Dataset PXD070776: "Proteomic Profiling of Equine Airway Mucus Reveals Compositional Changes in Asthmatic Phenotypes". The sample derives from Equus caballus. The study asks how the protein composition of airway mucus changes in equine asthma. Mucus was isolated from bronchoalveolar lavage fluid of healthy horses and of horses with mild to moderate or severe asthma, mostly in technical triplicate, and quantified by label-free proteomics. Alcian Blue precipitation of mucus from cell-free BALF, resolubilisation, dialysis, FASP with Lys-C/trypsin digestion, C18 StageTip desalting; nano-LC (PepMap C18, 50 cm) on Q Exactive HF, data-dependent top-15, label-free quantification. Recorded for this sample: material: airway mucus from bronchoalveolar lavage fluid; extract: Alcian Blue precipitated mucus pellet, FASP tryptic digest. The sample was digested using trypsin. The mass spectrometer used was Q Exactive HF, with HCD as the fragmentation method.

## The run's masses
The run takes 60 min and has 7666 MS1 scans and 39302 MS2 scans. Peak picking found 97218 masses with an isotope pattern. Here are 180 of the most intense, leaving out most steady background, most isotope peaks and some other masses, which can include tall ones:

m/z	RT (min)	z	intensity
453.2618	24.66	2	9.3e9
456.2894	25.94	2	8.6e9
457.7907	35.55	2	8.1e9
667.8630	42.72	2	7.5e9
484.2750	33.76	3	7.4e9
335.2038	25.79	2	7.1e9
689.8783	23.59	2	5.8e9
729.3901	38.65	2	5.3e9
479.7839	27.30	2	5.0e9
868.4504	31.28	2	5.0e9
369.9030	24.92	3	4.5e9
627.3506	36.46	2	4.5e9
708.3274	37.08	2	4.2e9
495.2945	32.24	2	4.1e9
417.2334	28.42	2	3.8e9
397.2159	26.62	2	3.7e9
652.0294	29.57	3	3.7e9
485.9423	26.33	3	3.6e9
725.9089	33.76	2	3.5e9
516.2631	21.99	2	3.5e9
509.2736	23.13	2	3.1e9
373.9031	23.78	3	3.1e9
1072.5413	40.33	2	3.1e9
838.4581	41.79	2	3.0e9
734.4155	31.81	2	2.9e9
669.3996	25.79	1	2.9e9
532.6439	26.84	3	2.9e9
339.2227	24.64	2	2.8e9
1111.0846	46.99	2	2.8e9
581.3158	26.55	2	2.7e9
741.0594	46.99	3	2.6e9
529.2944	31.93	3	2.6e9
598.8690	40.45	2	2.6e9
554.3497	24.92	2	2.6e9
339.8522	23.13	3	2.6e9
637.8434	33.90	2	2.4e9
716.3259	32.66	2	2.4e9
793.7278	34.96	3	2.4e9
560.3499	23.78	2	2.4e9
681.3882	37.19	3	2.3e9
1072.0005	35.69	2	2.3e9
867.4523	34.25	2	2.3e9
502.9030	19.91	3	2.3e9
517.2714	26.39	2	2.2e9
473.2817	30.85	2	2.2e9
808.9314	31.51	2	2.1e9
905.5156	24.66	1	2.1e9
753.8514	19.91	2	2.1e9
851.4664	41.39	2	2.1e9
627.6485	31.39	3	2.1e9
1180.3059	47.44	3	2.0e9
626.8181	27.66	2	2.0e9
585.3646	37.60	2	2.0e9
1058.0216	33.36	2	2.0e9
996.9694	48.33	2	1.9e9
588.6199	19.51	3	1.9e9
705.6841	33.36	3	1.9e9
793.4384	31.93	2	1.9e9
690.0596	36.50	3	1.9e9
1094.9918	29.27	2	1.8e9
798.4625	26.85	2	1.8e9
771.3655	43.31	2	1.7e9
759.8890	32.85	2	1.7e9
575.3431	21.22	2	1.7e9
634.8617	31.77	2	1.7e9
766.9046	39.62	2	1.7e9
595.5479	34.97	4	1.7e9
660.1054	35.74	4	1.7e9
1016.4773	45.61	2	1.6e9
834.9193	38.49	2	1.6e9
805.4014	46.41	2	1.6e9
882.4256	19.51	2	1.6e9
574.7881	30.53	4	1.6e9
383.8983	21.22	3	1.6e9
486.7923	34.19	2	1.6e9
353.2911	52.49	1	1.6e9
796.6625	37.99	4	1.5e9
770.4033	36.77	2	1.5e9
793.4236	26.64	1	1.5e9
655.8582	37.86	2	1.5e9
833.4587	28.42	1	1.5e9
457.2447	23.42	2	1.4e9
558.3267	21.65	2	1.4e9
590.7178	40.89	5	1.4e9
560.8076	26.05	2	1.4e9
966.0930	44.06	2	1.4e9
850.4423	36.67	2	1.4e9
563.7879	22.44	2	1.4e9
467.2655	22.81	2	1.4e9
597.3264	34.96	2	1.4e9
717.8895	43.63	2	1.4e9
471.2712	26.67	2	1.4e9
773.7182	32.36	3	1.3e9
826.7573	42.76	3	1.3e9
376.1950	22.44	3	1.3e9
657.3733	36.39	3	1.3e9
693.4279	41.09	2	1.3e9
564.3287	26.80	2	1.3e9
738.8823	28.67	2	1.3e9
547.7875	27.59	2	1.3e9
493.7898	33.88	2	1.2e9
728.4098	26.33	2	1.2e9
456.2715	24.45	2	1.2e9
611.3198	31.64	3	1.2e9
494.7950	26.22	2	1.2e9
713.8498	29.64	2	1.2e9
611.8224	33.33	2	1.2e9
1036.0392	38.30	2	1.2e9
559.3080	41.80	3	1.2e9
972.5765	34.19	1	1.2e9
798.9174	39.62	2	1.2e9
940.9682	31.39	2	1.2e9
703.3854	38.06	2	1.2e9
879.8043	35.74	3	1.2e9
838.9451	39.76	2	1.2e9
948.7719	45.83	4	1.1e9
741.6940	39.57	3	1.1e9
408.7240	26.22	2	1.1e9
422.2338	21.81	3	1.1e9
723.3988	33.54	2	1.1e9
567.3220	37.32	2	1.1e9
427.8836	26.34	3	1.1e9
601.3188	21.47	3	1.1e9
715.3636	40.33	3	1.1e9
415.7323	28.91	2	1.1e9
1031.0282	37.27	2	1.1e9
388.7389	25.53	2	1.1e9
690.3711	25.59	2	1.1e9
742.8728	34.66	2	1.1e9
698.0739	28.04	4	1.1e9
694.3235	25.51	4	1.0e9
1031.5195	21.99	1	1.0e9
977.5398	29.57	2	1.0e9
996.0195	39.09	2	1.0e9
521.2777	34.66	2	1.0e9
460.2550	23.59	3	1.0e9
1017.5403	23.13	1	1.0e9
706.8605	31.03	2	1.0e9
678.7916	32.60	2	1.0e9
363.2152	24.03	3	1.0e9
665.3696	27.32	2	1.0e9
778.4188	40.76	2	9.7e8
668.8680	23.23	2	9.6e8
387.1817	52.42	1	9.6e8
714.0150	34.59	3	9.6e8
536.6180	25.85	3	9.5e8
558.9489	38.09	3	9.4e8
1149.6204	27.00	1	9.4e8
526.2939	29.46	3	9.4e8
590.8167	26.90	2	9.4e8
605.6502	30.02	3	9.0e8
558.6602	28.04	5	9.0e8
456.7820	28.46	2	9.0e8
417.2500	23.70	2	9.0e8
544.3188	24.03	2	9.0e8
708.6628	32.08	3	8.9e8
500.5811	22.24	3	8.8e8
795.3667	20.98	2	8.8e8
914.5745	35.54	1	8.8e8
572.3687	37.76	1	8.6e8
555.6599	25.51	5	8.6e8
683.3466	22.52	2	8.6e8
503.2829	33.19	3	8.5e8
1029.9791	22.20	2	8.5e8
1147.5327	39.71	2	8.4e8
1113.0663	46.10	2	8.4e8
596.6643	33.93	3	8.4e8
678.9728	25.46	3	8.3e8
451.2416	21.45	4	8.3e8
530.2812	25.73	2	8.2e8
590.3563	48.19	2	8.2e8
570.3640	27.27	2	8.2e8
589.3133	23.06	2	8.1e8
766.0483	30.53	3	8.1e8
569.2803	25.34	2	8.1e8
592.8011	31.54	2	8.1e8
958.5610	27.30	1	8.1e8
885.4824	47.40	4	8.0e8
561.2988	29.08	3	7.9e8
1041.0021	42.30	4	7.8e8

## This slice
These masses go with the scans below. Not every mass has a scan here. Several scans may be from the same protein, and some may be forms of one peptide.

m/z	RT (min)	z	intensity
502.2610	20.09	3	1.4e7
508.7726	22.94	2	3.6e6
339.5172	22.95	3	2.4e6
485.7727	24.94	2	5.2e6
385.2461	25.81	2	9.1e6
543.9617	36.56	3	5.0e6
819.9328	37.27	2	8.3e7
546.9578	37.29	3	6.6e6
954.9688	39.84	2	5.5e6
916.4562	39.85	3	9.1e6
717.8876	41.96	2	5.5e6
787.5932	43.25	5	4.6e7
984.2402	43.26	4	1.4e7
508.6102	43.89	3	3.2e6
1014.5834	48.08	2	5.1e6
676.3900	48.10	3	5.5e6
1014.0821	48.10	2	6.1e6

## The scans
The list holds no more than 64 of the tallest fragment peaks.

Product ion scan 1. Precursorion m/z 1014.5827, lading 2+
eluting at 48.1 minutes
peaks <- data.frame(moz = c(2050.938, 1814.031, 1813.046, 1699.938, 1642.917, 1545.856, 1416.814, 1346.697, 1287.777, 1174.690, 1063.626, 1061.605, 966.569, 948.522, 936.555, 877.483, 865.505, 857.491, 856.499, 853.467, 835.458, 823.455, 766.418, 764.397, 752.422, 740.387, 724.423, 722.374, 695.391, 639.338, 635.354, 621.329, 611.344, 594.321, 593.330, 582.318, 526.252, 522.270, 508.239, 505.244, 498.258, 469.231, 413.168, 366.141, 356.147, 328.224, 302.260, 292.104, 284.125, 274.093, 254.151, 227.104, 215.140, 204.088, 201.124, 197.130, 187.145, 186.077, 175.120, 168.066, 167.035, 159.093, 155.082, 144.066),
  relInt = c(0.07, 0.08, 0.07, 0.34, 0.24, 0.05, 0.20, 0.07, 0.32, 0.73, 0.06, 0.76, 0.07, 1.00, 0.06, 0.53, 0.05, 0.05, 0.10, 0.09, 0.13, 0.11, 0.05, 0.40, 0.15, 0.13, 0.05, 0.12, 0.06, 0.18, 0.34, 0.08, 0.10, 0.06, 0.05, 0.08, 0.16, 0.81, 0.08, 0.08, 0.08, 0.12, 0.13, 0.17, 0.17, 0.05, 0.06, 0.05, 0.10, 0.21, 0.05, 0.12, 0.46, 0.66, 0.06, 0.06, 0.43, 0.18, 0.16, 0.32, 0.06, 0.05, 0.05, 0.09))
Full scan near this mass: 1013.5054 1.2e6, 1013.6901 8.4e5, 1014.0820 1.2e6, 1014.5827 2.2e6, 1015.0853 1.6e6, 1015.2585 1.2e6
Peptide: TLLGPEEILLAIEIPYSR isolated at M+1 (prob. 0.99)
Ions assigned: 155.082 int(GP); 175.120 y1; 187.145 a2; 197.130 b2-18; 215.140 b2; 227.104 int(PE); 284.125 int(GPE); 328.224 b3; 356.147 int(PEE); 413.168 int(GPEE); 469.231 int(PEEI); 505.244 y4-17; 522.270 y4; 582.318 int(PEEIL); 593.330 b6-18; 611.344 b6; 635.354 y5; 722.374 b7-18; 740.387 b7; 764.397 y6; 835.458 b8-18; 853.467 b8; 877.483 y7; 948.522 y8; 1061.605 y9; 1174.690 y10; 1287.777 y11; 1416.814 y12; 1545.856 y13; 1642.917 y14; 1699.938 y15

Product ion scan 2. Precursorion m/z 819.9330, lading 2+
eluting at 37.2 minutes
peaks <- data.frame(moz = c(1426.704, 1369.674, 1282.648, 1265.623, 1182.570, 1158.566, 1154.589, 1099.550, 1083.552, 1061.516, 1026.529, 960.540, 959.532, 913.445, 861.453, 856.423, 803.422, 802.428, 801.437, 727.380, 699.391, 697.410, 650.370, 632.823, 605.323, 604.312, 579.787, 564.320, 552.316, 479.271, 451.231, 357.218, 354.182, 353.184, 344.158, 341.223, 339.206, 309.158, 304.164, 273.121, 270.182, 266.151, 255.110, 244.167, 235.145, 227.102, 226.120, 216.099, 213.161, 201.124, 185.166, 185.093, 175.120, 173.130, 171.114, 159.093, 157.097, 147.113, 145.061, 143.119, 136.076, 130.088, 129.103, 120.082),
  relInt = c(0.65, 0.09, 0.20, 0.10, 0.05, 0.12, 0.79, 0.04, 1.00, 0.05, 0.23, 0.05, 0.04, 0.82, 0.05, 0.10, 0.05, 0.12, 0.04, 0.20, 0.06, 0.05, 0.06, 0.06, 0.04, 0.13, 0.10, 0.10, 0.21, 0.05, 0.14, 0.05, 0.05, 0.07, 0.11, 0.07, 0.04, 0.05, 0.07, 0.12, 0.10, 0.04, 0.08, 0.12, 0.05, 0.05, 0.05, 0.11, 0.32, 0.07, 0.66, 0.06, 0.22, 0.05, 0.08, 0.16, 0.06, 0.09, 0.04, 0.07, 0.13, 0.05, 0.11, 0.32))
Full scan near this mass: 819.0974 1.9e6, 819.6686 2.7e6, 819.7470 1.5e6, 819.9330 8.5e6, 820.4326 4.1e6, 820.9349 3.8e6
Peptide: LVGSQAGLGEYLFER (prob. 0.99)
Ions assigned: 120.082 immonium F; 129.103 int(VG-28); 136.076 immonium Y; 143.119 int(GL-28); 145.061 int(GS); 157.097 int(VG); 171.114 int(GL); 175.120 y1; 185.166 a2; 213.161 b2; 216.099 int(SQ); 255.110 int(GSQ-18); 270.182 b3; 273.121 int(GSQ); 304.164 y2; 339.206 b4-18; 344.158 int(GSQA); 357.218 b4; 451.231 y3; 564.320 y4; 632.823 y11-18^2; 727.380 y5; 856.423 y6; 913.445 y7; 1026.529 y8; 1083.552 y9; 1154.589 y10; 1265.623 y11-17; 1282.648 y11; 1369.674 y12; 1426.704 y13

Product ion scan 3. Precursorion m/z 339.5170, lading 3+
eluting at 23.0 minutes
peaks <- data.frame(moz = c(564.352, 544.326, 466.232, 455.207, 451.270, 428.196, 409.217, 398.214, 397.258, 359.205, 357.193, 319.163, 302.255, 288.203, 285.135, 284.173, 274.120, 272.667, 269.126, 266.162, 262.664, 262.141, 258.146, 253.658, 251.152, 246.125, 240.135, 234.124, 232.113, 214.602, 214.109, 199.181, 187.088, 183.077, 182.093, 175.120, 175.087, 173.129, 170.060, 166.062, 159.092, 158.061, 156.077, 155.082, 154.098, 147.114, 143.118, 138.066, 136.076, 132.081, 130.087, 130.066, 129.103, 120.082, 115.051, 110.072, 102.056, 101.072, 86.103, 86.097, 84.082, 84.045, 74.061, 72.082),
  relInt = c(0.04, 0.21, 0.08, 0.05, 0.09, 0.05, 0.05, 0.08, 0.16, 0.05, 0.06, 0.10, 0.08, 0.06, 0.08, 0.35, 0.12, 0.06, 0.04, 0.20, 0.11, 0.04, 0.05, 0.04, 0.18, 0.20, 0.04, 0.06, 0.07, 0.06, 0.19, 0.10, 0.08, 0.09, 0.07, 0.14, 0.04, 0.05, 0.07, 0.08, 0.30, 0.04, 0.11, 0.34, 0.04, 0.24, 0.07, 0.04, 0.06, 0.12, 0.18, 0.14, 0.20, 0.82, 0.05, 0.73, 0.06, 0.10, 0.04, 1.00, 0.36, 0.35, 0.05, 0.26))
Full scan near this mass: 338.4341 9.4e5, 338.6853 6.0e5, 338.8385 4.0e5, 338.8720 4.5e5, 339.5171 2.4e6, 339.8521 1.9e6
Peptide: QASWFIHK (prob. 0.99)
Ions assigned: 74.061 y1^2; 84.045 immonium Q-17; 84.082 immonium K-17; 86.097 immonium L/I; 101.072 a1; 110.072 immonium H; 120.082 immonium F; 129.103 y1-18; 130.087 y1-17; 147.114 y1; 159.092 immonium W; 182.093 b2-18; 183.077 b2-17; 246.125 int(SW-28); 251.152 int(IH); 266.162 y2-18; 269.126 b3-18; 272.667 y4^2; 274.120 int(SW); 284.173 y2; 357.193 y5-17^2; 397.258 y3; 455.207 b4-18; 544.326 y4

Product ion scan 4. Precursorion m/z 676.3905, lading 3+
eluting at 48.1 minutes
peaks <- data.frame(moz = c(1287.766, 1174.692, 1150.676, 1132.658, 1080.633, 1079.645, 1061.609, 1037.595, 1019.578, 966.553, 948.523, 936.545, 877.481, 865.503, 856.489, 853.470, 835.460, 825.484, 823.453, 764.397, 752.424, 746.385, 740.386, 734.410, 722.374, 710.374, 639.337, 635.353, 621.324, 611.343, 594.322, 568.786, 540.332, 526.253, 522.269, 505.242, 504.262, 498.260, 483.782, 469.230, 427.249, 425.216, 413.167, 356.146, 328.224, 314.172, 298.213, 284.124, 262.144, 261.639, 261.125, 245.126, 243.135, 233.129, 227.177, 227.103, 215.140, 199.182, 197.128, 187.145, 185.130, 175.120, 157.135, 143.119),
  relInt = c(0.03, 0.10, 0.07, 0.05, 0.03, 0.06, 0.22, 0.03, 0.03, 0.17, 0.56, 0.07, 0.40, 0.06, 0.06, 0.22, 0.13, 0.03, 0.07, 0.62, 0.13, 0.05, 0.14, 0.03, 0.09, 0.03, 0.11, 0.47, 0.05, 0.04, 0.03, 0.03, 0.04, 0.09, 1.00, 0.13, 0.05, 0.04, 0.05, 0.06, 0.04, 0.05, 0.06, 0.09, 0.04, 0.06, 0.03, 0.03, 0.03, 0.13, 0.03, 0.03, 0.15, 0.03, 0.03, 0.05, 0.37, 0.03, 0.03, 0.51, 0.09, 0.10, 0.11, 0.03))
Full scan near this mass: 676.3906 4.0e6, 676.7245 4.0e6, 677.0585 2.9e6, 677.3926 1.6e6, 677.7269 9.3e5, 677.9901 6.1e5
Peptide: TLLGPEEILLAIEIPYSR (prob. 0.99)
Ions assigned: 157.135 int(LA-28); 175.120 y1; 185.130 int(LA); 187.145 a2; 197.128 b2-18; 199.182 int(LL-28); 215.140 b2; 227.103 int(PE); 227.177 int(LL); 233.129 int(PY-28); 243.135 int(EI); 245.126 y2-17; 261.125 int(PY); 261.639 y4^2; 284.124 int(GPE); 298.213 int(LLA); 314.172 int(AIE); 328.224 b3; 356.146 int(PEE); 413.167 int(GPEE); 425.216 y3; 469.230 int(PEEI); 504.262 y4-18; 505.242 y4-17; 522.269 y4; 611.343 b6; 635.353 y5; 722.374 b7-18; 740.386 b7; 746.385 y6-18; 764.397 y6; 835.460 b8-18; 853.470 b8; 877.481 y7; 948.523 y8; 966.553 b9; 1061.609 y9; 1079.645 b10; 1132.658 b11-18; 1150.676 b11; 1174.692 y10; 1287.766 y11

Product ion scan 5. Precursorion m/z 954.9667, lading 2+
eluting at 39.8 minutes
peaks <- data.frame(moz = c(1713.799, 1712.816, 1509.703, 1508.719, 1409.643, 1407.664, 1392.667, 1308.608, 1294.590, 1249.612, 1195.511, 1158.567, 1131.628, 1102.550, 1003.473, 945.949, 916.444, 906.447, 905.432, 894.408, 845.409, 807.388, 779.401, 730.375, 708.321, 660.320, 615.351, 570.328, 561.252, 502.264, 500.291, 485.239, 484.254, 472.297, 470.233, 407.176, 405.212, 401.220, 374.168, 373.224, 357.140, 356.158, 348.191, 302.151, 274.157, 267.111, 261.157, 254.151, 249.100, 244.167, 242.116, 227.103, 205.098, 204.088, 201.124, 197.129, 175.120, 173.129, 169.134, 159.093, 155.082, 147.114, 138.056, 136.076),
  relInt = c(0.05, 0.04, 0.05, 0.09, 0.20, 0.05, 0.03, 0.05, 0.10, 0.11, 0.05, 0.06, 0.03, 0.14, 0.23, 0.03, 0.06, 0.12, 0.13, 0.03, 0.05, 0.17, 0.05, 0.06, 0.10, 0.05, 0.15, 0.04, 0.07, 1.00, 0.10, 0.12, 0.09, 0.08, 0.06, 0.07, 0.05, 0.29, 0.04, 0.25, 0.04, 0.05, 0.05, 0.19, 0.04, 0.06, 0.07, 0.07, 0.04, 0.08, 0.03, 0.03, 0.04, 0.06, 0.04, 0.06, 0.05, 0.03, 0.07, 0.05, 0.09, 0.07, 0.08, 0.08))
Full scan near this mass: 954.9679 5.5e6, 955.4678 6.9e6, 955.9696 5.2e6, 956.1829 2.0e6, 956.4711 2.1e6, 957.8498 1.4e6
Peptide: VPGFVC[Carbamidomethyl]FVSADDIPGSNK (prob. 0.99)
Ions assigned: 147.114 y1; 155.082 int(PG); 169.134 a2; 197.129 b2; 205.098 int(GF); 242.116 int(PGS); 254.151 b3; 261.157 y2; 302.151 int(PGF); 348.191 y3; 356.158 int(PGSN); 373.224 a4; 401.220 b4; 405.212 y4; 407.176 int(FVC[Carbamidomethyl]); 472.297 a5; 484.254 y5-18; 485.239 y5-17; 500.291 b5; 502.264 y5; 561.252 int(PGFVC[Carbamidomethyl]); 615.351 y6; 660.320 b6; 708.321 int(PGFVC[Carbamidomethyl]F); 730.375 y7; 807.388 b7; 845.409 y8; 905.432 y17^2; 906.447 b8; 916.444 y9; 945.949 prec-18^2; 1003.473 y10; 1102.550 y11; 1249.612 y12; 1294.590 b12; 1407.664 b13; 1409.643 y13; 1508.719 y14; 1712.816 y16

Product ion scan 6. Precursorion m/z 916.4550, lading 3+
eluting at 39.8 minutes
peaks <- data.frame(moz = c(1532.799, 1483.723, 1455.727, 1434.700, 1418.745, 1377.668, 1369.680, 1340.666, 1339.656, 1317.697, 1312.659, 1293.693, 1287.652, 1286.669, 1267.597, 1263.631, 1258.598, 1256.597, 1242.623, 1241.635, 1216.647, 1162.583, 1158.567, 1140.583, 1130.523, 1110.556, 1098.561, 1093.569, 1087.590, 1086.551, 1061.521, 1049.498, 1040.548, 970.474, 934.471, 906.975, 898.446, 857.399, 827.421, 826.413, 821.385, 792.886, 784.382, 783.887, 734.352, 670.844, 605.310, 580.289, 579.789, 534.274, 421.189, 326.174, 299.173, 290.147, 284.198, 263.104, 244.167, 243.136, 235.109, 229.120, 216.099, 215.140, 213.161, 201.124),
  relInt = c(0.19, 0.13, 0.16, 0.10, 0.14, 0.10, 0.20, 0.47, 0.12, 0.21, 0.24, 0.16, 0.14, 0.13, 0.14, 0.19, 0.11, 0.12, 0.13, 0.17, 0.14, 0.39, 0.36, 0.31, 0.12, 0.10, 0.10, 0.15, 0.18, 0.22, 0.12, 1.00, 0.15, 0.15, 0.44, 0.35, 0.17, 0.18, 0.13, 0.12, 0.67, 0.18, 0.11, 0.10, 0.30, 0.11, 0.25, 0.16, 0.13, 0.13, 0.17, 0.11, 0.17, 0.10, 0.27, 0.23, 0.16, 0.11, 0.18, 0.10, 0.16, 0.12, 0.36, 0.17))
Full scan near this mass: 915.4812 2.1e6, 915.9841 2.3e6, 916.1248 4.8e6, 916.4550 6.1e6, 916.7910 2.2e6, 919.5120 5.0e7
Peptide: IVALEVDHYSNAGNTLDLSEAIMDR isolated at M+1 (prob. 0.99)
Ions assigned: 201.124 int(LS); 213.161 b2; 215.140 int(TL); 216.099 int(NT); 229.120 int(EV); 243.136 int(LE); 284.198 b3; 290.147 y2; 421.189 y3; 534.274 y4; 605.310 y5; 734.352 y6; 783.887 b15-18^2; 784.382 b15-17^2; 792.886 b15^2; 821.385 y7; 934.471 y8; 1040.548 b9; 1049.498 y9; 1162.583 y10; 1241.635 b11; 1258.598 y23-18^2; 1263.631 y11; 1267.597 y23^2; 1312.659 b12; 1369.680 b13; 1377.668 y12; 1434.700 y13; 1455.727 a14; 1483.723 b14

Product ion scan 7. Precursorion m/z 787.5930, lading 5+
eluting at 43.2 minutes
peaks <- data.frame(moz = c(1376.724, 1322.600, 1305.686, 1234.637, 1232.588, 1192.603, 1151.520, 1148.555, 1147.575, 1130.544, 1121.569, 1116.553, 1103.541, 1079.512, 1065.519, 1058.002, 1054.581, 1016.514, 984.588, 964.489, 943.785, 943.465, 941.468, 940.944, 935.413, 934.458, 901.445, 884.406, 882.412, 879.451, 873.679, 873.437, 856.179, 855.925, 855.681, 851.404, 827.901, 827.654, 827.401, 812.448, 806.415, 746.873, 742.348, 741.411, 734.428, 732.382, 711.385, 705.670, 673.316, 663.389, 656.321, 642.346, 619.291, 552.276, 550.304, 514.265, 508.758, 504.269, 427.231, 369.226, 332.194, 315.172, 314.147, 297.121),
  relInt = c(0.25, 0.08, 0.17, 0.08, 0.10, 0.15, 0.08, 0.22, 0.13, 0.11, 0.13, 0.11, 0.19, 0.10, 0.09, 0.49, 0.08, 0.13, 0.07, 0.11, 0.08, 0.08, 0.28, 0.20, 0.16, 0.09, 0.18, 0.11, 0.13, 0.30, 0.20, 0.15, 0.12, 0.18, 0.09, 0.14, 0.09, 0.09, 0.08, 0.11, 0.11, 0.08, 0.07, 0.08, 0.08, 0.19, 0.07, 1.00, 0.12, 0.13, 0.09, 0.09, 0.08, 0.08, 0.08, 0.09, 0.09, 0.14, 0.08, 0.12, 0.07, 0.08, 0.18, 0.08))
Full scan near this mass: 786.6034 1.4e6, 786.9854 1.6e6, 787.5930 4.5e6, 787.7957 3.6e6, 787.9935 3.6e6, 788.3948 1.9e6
Peptide: SLNQALLDLHALGSAQADPHLC[Carbamidomethyl]DFLESHFLDEEVK isolated at M+1 (prob. 0.90)
Ions assigned: 314.147 int(NQA); 315.172 b3; 427.231 int(LNQA); 504.269 y4; 508.758 y8^2; 514.265 b5; 552.276 y9^2; 619.291 y5; 673.316 y16^3; 705.670 y17^3; 732.382 y6; 746.873 y12^2; 879.451 y7; 884.406 y14^2; 940.944 y15^2; 1016.514 y8; 1058.002 y17^2; 1103.541 y9; 1232.588 y10; 1322.600 y23^2

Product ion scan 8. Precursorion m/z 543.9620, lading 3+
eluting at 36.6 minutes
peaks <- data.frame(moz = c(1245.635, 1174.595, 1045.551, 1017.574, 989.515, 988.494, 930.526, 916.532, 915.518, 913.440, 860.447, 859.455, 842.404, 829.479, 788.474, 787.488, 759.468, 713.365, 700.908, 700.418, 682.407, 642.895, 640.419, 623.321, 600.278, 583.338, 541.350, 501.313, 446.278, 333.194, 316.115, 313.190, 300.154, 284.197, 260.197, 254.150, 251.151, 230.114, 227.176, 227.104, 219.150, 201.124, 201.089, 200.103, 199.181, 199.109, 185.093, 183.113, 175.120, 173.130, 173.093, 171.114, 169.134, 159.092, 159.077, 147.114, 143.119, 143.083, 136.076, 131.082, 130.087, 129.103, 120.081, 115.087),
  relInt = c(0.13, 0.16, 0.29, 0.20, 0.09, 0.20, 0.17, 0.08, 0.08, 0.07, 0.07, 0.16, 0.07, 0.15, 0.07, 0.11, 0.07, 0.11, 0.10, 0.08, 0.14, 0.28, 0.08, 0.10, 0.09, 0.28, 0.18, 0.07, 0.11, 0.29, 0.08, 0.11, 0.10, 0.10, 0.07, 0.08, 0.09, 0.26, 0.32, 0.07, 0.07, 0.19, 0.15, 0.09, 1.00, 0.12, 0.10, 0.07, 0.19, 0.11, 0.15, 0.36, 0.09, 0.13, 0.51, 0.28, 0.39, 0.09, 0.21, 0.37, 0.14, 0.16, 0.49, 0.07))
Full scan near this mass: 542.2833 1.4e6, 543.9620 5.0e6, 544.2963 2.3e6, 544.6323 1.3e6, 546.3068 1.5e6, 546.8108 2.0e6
Peptide: LLSAAEDTFVHIWK (prob. 0.99)
Ions assigned: 120.081 immonium F; 129.103 y1-18; 130.087 y1-17; 147.114 y1; 159.092 immonium W; 199.181 a2; 227.176 b2; 230.114 int(SAA); 316.115 int(AED); 333.194 y2; 446.278 y3; 583.338 y4; 623.321 y10^2; 682.407 y5; 829.479 y6; 930.526 y7; 1045.551 y8; 1174.595 y9; 1245.635 y10

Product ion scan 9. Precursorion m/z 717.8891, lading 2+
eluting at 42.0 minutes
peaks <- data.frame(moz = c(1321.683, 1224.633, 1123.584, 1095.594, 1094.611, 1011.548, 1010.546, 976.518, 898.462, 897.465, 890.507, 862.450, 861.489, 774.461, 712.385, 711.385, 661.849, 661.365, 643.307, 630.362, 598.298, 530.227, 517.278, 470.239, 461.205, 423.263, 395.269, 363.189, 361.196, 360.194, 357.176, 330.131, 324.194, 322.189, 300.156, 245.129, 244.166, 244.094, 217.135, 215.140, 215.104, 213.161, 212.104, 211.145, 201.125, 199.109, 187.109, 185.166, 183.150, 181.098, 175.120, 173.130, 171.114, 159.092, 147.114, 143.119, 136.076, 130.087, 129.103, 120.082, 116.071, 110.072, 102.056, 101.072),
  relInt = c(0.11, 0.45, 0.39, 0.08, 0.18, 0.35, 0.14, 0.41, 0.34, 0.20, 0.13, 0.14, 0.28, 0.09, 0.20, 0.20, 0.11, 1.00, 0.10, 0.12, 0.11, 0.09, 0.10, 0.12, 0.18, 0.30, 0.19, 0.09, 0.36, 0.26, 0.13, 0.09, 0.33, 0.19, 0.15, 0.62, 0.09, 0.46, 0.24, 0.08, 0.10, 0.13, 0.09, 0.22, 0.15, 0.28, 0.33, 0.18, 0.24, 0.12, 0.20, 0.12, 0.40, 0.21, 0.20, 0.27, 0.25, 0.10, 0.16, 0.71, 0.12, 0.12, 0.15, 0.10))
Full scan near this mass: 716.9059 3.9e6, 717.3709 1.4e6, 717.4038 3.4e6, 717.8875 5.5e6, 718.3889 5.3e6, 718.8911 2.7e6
Peptide: IPTFDSIPIEFR (prob. 0.99)
Ions assigned: 102.056 immonium E; 120.082 immonium F; 175.120 y1; 183.150 a2; 211.145 b2; 322.189 y2; 461.205 int(PTFD); 643.307 b6-18; 661.365 y5; 774.461 y6; 861.489 y7; 976.518 y8; 1123.584 y9; 1224.633 y10; 1321.683 y11

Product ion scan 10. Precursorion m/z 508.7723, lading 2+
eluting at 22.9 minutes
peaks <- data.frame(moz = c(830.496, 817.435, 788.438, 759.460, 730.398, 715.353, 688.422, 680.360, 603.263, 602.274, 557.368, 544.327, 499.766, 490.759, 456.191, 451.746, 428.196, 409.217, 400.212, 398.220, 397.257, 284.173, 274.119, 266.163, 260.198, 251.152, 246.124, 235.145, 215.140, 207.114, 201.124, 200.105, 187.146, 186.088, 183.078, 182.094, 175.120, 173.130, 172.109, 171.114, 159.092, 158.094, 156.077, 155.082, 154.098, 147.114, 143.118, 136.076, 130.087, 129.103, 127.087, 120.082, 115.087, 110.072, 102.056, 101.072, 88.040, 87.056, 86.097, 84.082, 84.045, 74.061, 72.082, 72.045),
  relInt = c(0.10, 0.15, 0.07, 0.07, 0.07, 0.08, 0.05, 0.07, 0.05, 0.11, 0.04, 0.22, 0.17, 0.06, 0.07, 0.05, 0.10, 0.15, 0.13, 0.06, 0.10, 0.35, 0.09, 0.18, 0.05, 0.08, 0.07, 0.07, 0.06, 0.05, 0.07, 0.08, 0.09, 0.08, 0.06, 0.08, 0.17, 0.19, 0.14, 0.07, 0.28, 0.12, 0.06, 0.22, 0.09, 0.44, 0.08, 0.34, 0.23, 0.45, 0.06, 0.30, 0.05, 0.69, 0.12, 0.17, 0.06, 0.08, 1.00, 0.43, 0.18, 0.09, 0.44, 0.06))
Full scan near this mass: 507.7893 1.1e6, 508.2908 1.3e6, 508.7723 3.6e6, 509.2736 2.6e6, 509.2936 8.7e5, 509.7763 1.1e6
Same neutral mass as scan 3, in a different charge state and at about the same time. Recurring here: scan 3's y1, y2, y3 and y4.
Peptide: QASWFIHK (prob. 0.99)
Ions assigned: 84.045 immonium Q-17; 84.082 immonium K-17; 86.097 immonium L/I; 101.072 a1; 110.072 immonium H; 120.082 immonium F; 129.103 y1-18; 130.087 y1-17; 147.114 y1; 159.092 immonium W; 172.109 a2; 182.094 b2-18; 183.078 b2-17; 200.105 b2; 246.124 int(SW-28); 251.152 int(IH); 266.163 y2-18; 274.119 int(SW); 284.173 y2; 397.257 y3; 398.220 int(FIH); 400.212 y6-18^2; 409.217 y6^2; 456.191 b4-17; 499.766 prec-18^2; 544.327 y4; 602.274 b5-18; 603.263 b5-17; 715.353 b6-18; 730.398 y5; 817.435 y6

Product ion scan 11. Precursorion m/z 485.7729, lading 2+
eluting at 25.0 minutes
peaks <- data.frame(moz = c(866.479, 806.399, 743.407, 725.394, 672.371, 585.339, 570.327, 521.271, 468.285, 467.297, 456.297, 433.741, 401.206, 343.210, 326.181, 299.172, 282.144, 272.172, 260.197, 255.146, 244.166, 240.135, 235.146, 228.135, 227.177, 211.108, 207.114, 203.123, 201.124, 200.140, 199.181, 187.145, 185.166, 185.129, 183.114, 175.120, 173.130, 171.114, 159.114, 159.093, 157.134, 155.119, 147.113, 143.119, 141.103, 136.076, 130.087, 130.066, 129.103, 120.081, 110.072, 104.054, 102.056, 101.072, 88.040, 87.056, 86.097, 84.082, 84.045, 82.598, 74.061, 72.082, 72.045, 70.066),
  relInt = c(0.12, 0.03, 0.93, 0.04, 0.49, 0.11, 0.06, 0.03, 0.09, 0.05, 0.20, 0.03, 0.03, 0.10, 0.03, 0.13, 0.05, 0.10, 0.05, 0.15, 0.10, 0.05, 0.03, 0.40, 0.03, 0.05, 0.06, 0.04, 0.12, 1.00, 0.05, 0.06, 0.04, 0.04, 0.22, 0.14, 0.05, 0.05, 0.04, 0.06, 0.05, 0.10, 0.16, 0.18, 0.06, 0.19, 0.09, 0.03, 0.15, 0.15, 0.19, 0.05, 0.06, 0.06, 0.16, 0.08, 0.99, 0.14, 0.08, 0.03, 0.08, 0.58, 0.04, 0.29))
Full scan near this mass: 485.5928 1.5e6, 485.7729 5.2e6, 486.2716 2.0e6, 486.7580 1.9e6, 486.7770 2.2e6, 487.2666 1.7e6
Peptide: NLASELAPR (prob. 0.99)
Ions assigned: 70.066 immonium P; 84.045 immonium E-18; 86.097 immonium L/I; 87.056 a1; 102.056 immonium E; 157.134 int(LA-28); 175.120 y1; 185.129 int(LA); 200.140 a2; 211.108 b2-17; 228.135 b2; 255.146 y2-17; 272.172 y2; 282.144 b3-17; 299.172 b3; 326.181 y3-17; 343.210 y3; 401.206 int(LASE); 456.297 y4; 585.339 y5; 672.371 y6; 725.394 y7-18; 743.407 y7

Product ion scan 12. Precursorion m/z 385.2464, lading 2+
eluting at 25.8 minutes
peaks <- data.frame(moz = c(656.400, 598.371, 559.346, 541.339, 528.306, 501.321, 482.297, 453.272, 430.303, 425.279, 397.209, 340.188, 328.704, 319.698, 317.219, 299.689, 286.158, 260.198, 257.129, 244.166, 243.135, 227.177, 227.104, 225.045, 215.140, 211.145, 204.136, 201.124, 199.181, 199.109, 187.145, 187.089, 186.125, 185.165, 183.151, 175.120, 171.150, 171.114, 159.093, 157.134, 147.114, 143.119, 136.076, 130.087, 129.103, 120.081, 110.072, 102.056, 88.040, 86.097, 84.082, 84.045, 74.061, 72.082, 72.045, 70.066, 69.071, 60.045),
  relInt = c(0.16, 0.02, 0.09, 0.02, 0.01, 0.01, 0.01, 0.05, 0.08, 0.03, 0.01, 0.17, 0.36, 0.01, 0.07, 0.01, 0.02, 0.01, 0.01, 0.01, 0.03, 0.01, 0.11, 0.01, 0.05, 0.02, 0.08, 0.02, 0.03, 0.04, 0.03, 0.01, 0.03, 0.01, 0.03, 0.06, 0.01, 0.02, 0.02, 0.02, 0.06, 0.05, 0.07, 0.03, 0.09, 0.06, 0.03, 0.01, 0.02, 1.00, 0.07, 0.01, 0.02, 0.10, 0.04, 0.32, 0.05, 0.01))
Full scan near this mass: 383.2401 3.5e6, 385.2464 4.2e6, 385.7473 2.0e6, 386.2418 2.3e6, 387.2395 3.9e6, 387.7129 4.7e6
Peptide: IPELIGK (prob. 0.85); else LPEILGK (prob. 0.10)
Leucine and isoleucine cannot be told apart here.
Ions assigned, taking the likeliest candidate: 70.066 immonium P; 84.045 immonium E-18; 84.082 immonium K-17; 86.097 immonium L/I; 102.056 immonium E; 129.103 y1-18; 130.087 y1-17; 143.119 int(IG-28); 147.114 y1; 171.114 int(IG); 183.151 a2; 186.125 y2-18; 199.109 int(PE-28); 199.181 int(LI-28); 204.136 y2; 211.145 b2; 215.140 int(EL-28); 227.104 int(PE); 227.177 int(LI); 243.135 int(EL); 317.219 y3; 319.698 y6-18^2; 328.704 y6^2; 340.188 b3; 425.279 a4; 430.303 y4; 453.272 b4; 541.339 y5-18; 559.346 y5; 656.400 y6

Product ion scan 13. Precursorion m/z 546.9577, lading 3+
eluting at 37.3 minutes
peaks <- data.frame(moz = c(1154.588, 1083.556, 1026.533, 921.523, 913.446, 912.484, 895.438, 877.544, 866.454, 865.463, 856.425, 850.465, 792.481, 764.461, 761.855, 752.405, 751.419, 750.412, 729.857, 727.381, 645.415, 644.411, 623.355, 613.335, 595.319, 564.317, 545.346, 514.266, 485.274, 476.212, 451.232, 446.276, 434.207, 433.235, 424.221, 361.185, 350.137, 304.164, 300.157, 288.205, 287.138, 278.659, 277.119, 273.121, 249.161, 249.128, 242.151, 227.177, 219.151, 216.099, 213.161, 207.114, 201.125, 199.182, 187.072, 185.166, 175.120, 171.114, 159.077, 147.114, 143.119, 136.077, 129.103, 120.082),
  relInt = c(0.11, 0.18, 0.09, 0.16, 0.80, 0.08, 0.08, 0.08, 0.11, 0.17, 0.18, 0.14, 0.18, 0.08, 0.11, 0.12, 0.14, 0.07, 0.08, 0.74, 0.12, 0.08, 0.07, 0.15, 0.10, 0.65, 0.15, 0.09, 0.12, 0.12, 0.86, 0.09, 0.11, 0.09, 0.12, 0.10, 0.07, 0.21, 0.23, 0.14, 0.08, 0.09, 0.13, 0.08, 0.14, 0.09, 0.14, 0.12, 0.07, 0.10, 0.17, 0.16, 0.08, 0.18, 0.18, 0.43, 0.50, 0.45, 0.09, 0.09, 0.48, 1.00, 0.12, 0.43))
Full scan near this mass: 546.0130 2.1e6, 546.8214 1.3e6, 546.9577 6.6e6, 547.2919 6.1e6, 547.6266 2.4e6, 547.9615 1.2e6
The same neutral mass as scan 2, in a different charge state and at about the same time. Recurring here: scan 2's y3, y4, y5, y6, y7, y8, y9 and y10.
Peptide: LVGSQAGLGEYLFER (prob. 0.99)
Ions assigned: 120.082 immonium F; 136.077 immonium Y; 143.119 int(GL-28); 159.077 int(GE-28); 171.114 int(GL); 175.120 y1; 185.166 a2; 187.072 int(GE); 213.161 b2; 216.099 int(SQ); 242.151 int(AGL); 273.121 int(GSQ); 277.119 int(FE); 287.138 y2-17; 300.157 int(LGE); 304.164 y2; 350.137 int(GEY); 434.207 y3-17; 451.232 y3; 485.274 b5; 564.317 y4; 595.319 b7-18; 613.335 b7; 727.381 y5; 856.425 y6; 895.438 y7-18; 912.484 b10; 913.446 y7; 1026.533 y8; 1083.556 y9; 1154.588 y10

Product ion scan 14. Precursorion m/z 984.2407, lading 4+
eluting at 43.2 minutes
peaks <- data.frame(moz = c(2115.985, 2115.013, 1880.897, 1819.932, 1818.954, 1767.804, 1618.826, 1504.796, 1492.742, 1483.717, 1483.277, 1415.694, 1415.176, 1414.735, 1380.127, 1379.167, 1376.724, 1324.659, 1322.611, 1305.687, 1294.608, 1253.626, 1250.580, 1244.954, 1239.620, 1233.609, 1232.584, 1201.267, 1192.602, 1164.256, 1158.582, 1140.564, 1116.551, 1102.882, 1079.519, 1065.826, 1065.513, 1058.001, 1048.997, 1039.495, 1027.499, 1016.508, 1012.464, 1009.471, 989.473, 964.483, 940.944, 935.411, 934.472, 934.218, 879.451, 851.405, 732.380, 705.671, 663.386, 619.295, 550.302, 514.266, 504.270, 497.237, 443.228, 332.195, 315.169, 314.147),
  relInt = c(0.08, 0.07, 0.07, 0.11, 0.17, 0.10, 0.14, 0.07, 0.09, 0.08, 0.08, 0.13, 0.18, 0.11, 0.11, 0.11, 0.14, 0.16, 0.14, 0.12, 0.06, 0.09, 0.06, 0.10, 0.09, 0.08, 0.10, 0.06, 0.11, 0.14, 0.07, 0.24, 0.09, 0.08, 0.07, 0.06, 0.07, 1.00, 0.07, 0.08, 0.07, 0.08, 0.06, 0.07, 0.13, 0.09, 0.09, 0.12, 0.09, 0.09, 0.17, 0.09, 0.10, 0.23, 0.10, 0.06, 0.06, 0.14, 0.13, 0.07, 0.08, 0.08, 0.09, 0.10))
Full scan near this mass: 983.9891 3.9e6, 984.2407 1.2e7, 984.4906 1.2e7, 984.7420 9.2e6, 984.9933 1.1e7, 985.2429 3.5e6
Peptide: SLNQALLDLHALGSAQADPHLC[Carbamidomethyl]DFLESHFLDEEVK isolated at M+1 (prob. 0.99)
Ions assigned: 314.147 int(NQA); 315.169 b3; 443.228 b4; 497.237 b5-17; 504.270 y4; 514.266 b5; 619.295 y5; 705.671 y17^3; 732.380 y6; 879.451 y7; 940.944 y15^2; 1009.471 y16^2; 1016.508 y8; 1048.997 y17-18^2; 1058.001 y17^2; 1102.882 y29^3; 1140.564 y30^3; 1164.256 y31^3; 1232.584 y10; 1244.954 y33^3; 1250.580 y21^2; 1322.611 y23^2; 1379.167 y24^2; 1415.694 b26^2; 1492.742 y12; 1504.796 b15; 1767.804 y14; 1818.954 b18; 1880.897 y15; 2115.013 y17

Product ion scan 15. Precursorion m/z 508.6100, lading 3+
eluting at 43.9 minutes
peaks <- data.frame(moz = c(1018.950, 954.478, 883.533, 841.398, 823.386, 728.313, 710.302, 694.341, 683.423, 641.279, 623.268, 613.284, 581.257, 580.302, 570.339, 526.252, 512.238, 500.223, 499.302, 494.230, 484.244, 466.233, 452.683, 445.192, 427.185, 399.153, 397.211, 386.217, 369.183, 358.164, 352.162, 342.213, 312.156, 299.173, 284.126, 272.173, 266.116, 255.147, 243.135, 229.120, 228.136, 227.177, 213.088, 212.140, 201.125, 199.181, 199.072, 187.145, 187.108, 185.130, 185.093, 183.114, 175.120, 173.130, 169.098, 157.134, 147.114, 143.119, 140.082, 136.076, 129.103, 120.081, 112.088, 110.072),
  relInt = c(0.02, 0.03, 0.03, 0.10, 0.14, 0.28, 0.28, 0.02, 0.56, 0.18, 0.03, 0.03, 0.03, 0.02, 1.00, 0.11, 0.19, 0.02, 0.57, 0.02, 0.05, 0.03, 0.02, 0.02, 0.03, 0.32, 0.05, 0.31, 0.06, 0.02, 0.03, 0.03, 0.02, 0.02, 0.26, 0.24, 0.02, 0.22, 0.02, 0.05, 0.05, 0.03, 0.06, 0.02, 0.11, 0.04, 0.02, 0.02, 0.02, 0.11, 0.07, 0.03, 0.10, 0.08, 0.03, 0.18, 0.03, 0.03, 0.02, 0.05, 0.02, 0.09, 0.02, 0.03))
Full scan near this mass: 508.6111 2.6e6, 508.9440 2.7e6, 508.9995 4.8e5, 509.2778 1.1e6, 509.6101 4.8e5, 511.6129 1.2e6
Peptide: DPADIESILALNPR (prob. 0.99)
Ions assigned: 112.088 immonium R-17; 157.134 int(LA-28); 169.098 int(PA); 173.130 int(SI-28); 175.120 y1; 183.114 int(SI-18); 185.093 a2; 185.130 int(LA); 199.181 int(IL-28); 201.125 int(SI); 213.088 b2; 227.177 int(IL); 228.136 int(LN); 229.120 int(DI); 243.135 int(IE); 255.147 y2-17; 266.116 b3-18; 272.173 y2; 284.126 b3; 299.173 int(ALN); 342.213 y6^2; 358.164 int(DIE); 386.217 y3; 397.211 int(PADI); 399.153 b4; 445.192 int(DIES); 484.244 a5; 494.230 b5-18; 499.302 y4; 512.238 b5; 526.252 int(PADIE); 570.339 y5; 613.284 a6; 623.268 b6-18; 641.279 b6; 683.423 y6; 710.302 b7-18; 728.313 b7; 823.386 b8-18; 841.398 b8; 883.533 y8; 954.478 b9

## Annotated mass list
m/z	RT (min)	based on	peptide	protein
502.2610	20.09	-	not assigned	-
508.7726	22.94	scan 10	QASWFIHK	DPYD
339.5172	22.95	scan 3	QASWFIHK	DPYD
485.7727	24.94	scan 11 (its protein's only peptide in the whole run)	NLASELAPR	Uncharacterized protein (A0A3Q2HDY6) (rests on one peptide)
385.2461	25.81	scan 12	IPELIGK	DPYD
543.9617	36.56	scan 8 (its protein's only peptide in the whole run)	LLSAAEDTFVHIWK	WDR54 (rests on one peptide)
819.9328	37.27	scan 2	LVGSQAGLGEYLFER	FTL
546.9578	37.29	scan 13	LVGSQAGLGEYLFER	FTL
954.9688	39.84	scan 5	VPGFVC[Carbamidomethyl]FVSADDIPGSNK	Xanthine dehydrogenase/oxidase (A0A3Q2H3V8)
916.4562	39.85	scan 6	IVALEVDHYSNAGNTLDLSEAIMDR isolated at M+1	Xanthine dehydrogenase/oxidase (A0A3Q2H3V8)
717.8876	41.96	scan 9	IPTFDSIPIEFR	a variant or close relative of Xanthine dehydrogenase/oxidase (A0A3Q2H3V8)
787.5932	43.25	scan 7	SLNQALLDLHALGSAQADPHLC[Carbamidomethyl]DFLESHFLDEEVK isolated at M+1	FTL
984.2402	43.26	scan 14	SLNQALLDLHALGSAQADPHLC[Carbamidomethyl]DFLESHFLDEEVK isolated at M+1	FTL
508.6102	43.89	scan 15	DPADIESILALNPR	DPYD
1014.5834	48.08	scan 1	TLLGPEEILLAIEIPYSR isolated at M+1	Xanthine dehydrogenase/oxidase (A0A3Q2H3V8)
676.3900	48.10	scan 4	TLLGPEEILLAIEIPYSR	Xanthine dehydrogenase/oxidase (A0A3Q2H3V8)
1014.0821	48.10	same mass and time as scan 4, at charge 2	TLLGPEEILLAIEIPYSR	Xanthine dehydrogenase/oxidase (A0A3Q2H3V8)

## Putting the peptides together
- Scans 1, 4, 5, 6 and 9: 4 peptides of Xanthine dehydrogenase/oxidase (LOC100054601, A0A3Q2H3V8) or of its close relatives.
- Scans 2, 7, 13 and 14: 2 peptides of Ferritin light chain (FTL, P02791). These scans cover residues 106-140 and 155-169 of its 175 residues.
- Scans 3, 10, 12 and 15: 3 peptides of Dihydropyrimidine dehydrogenase [NADP(+)] (DPYD, A0A9L0RNT1). These scans cover residues 8-21, 498-505 and 885-891 of its 1042 residues.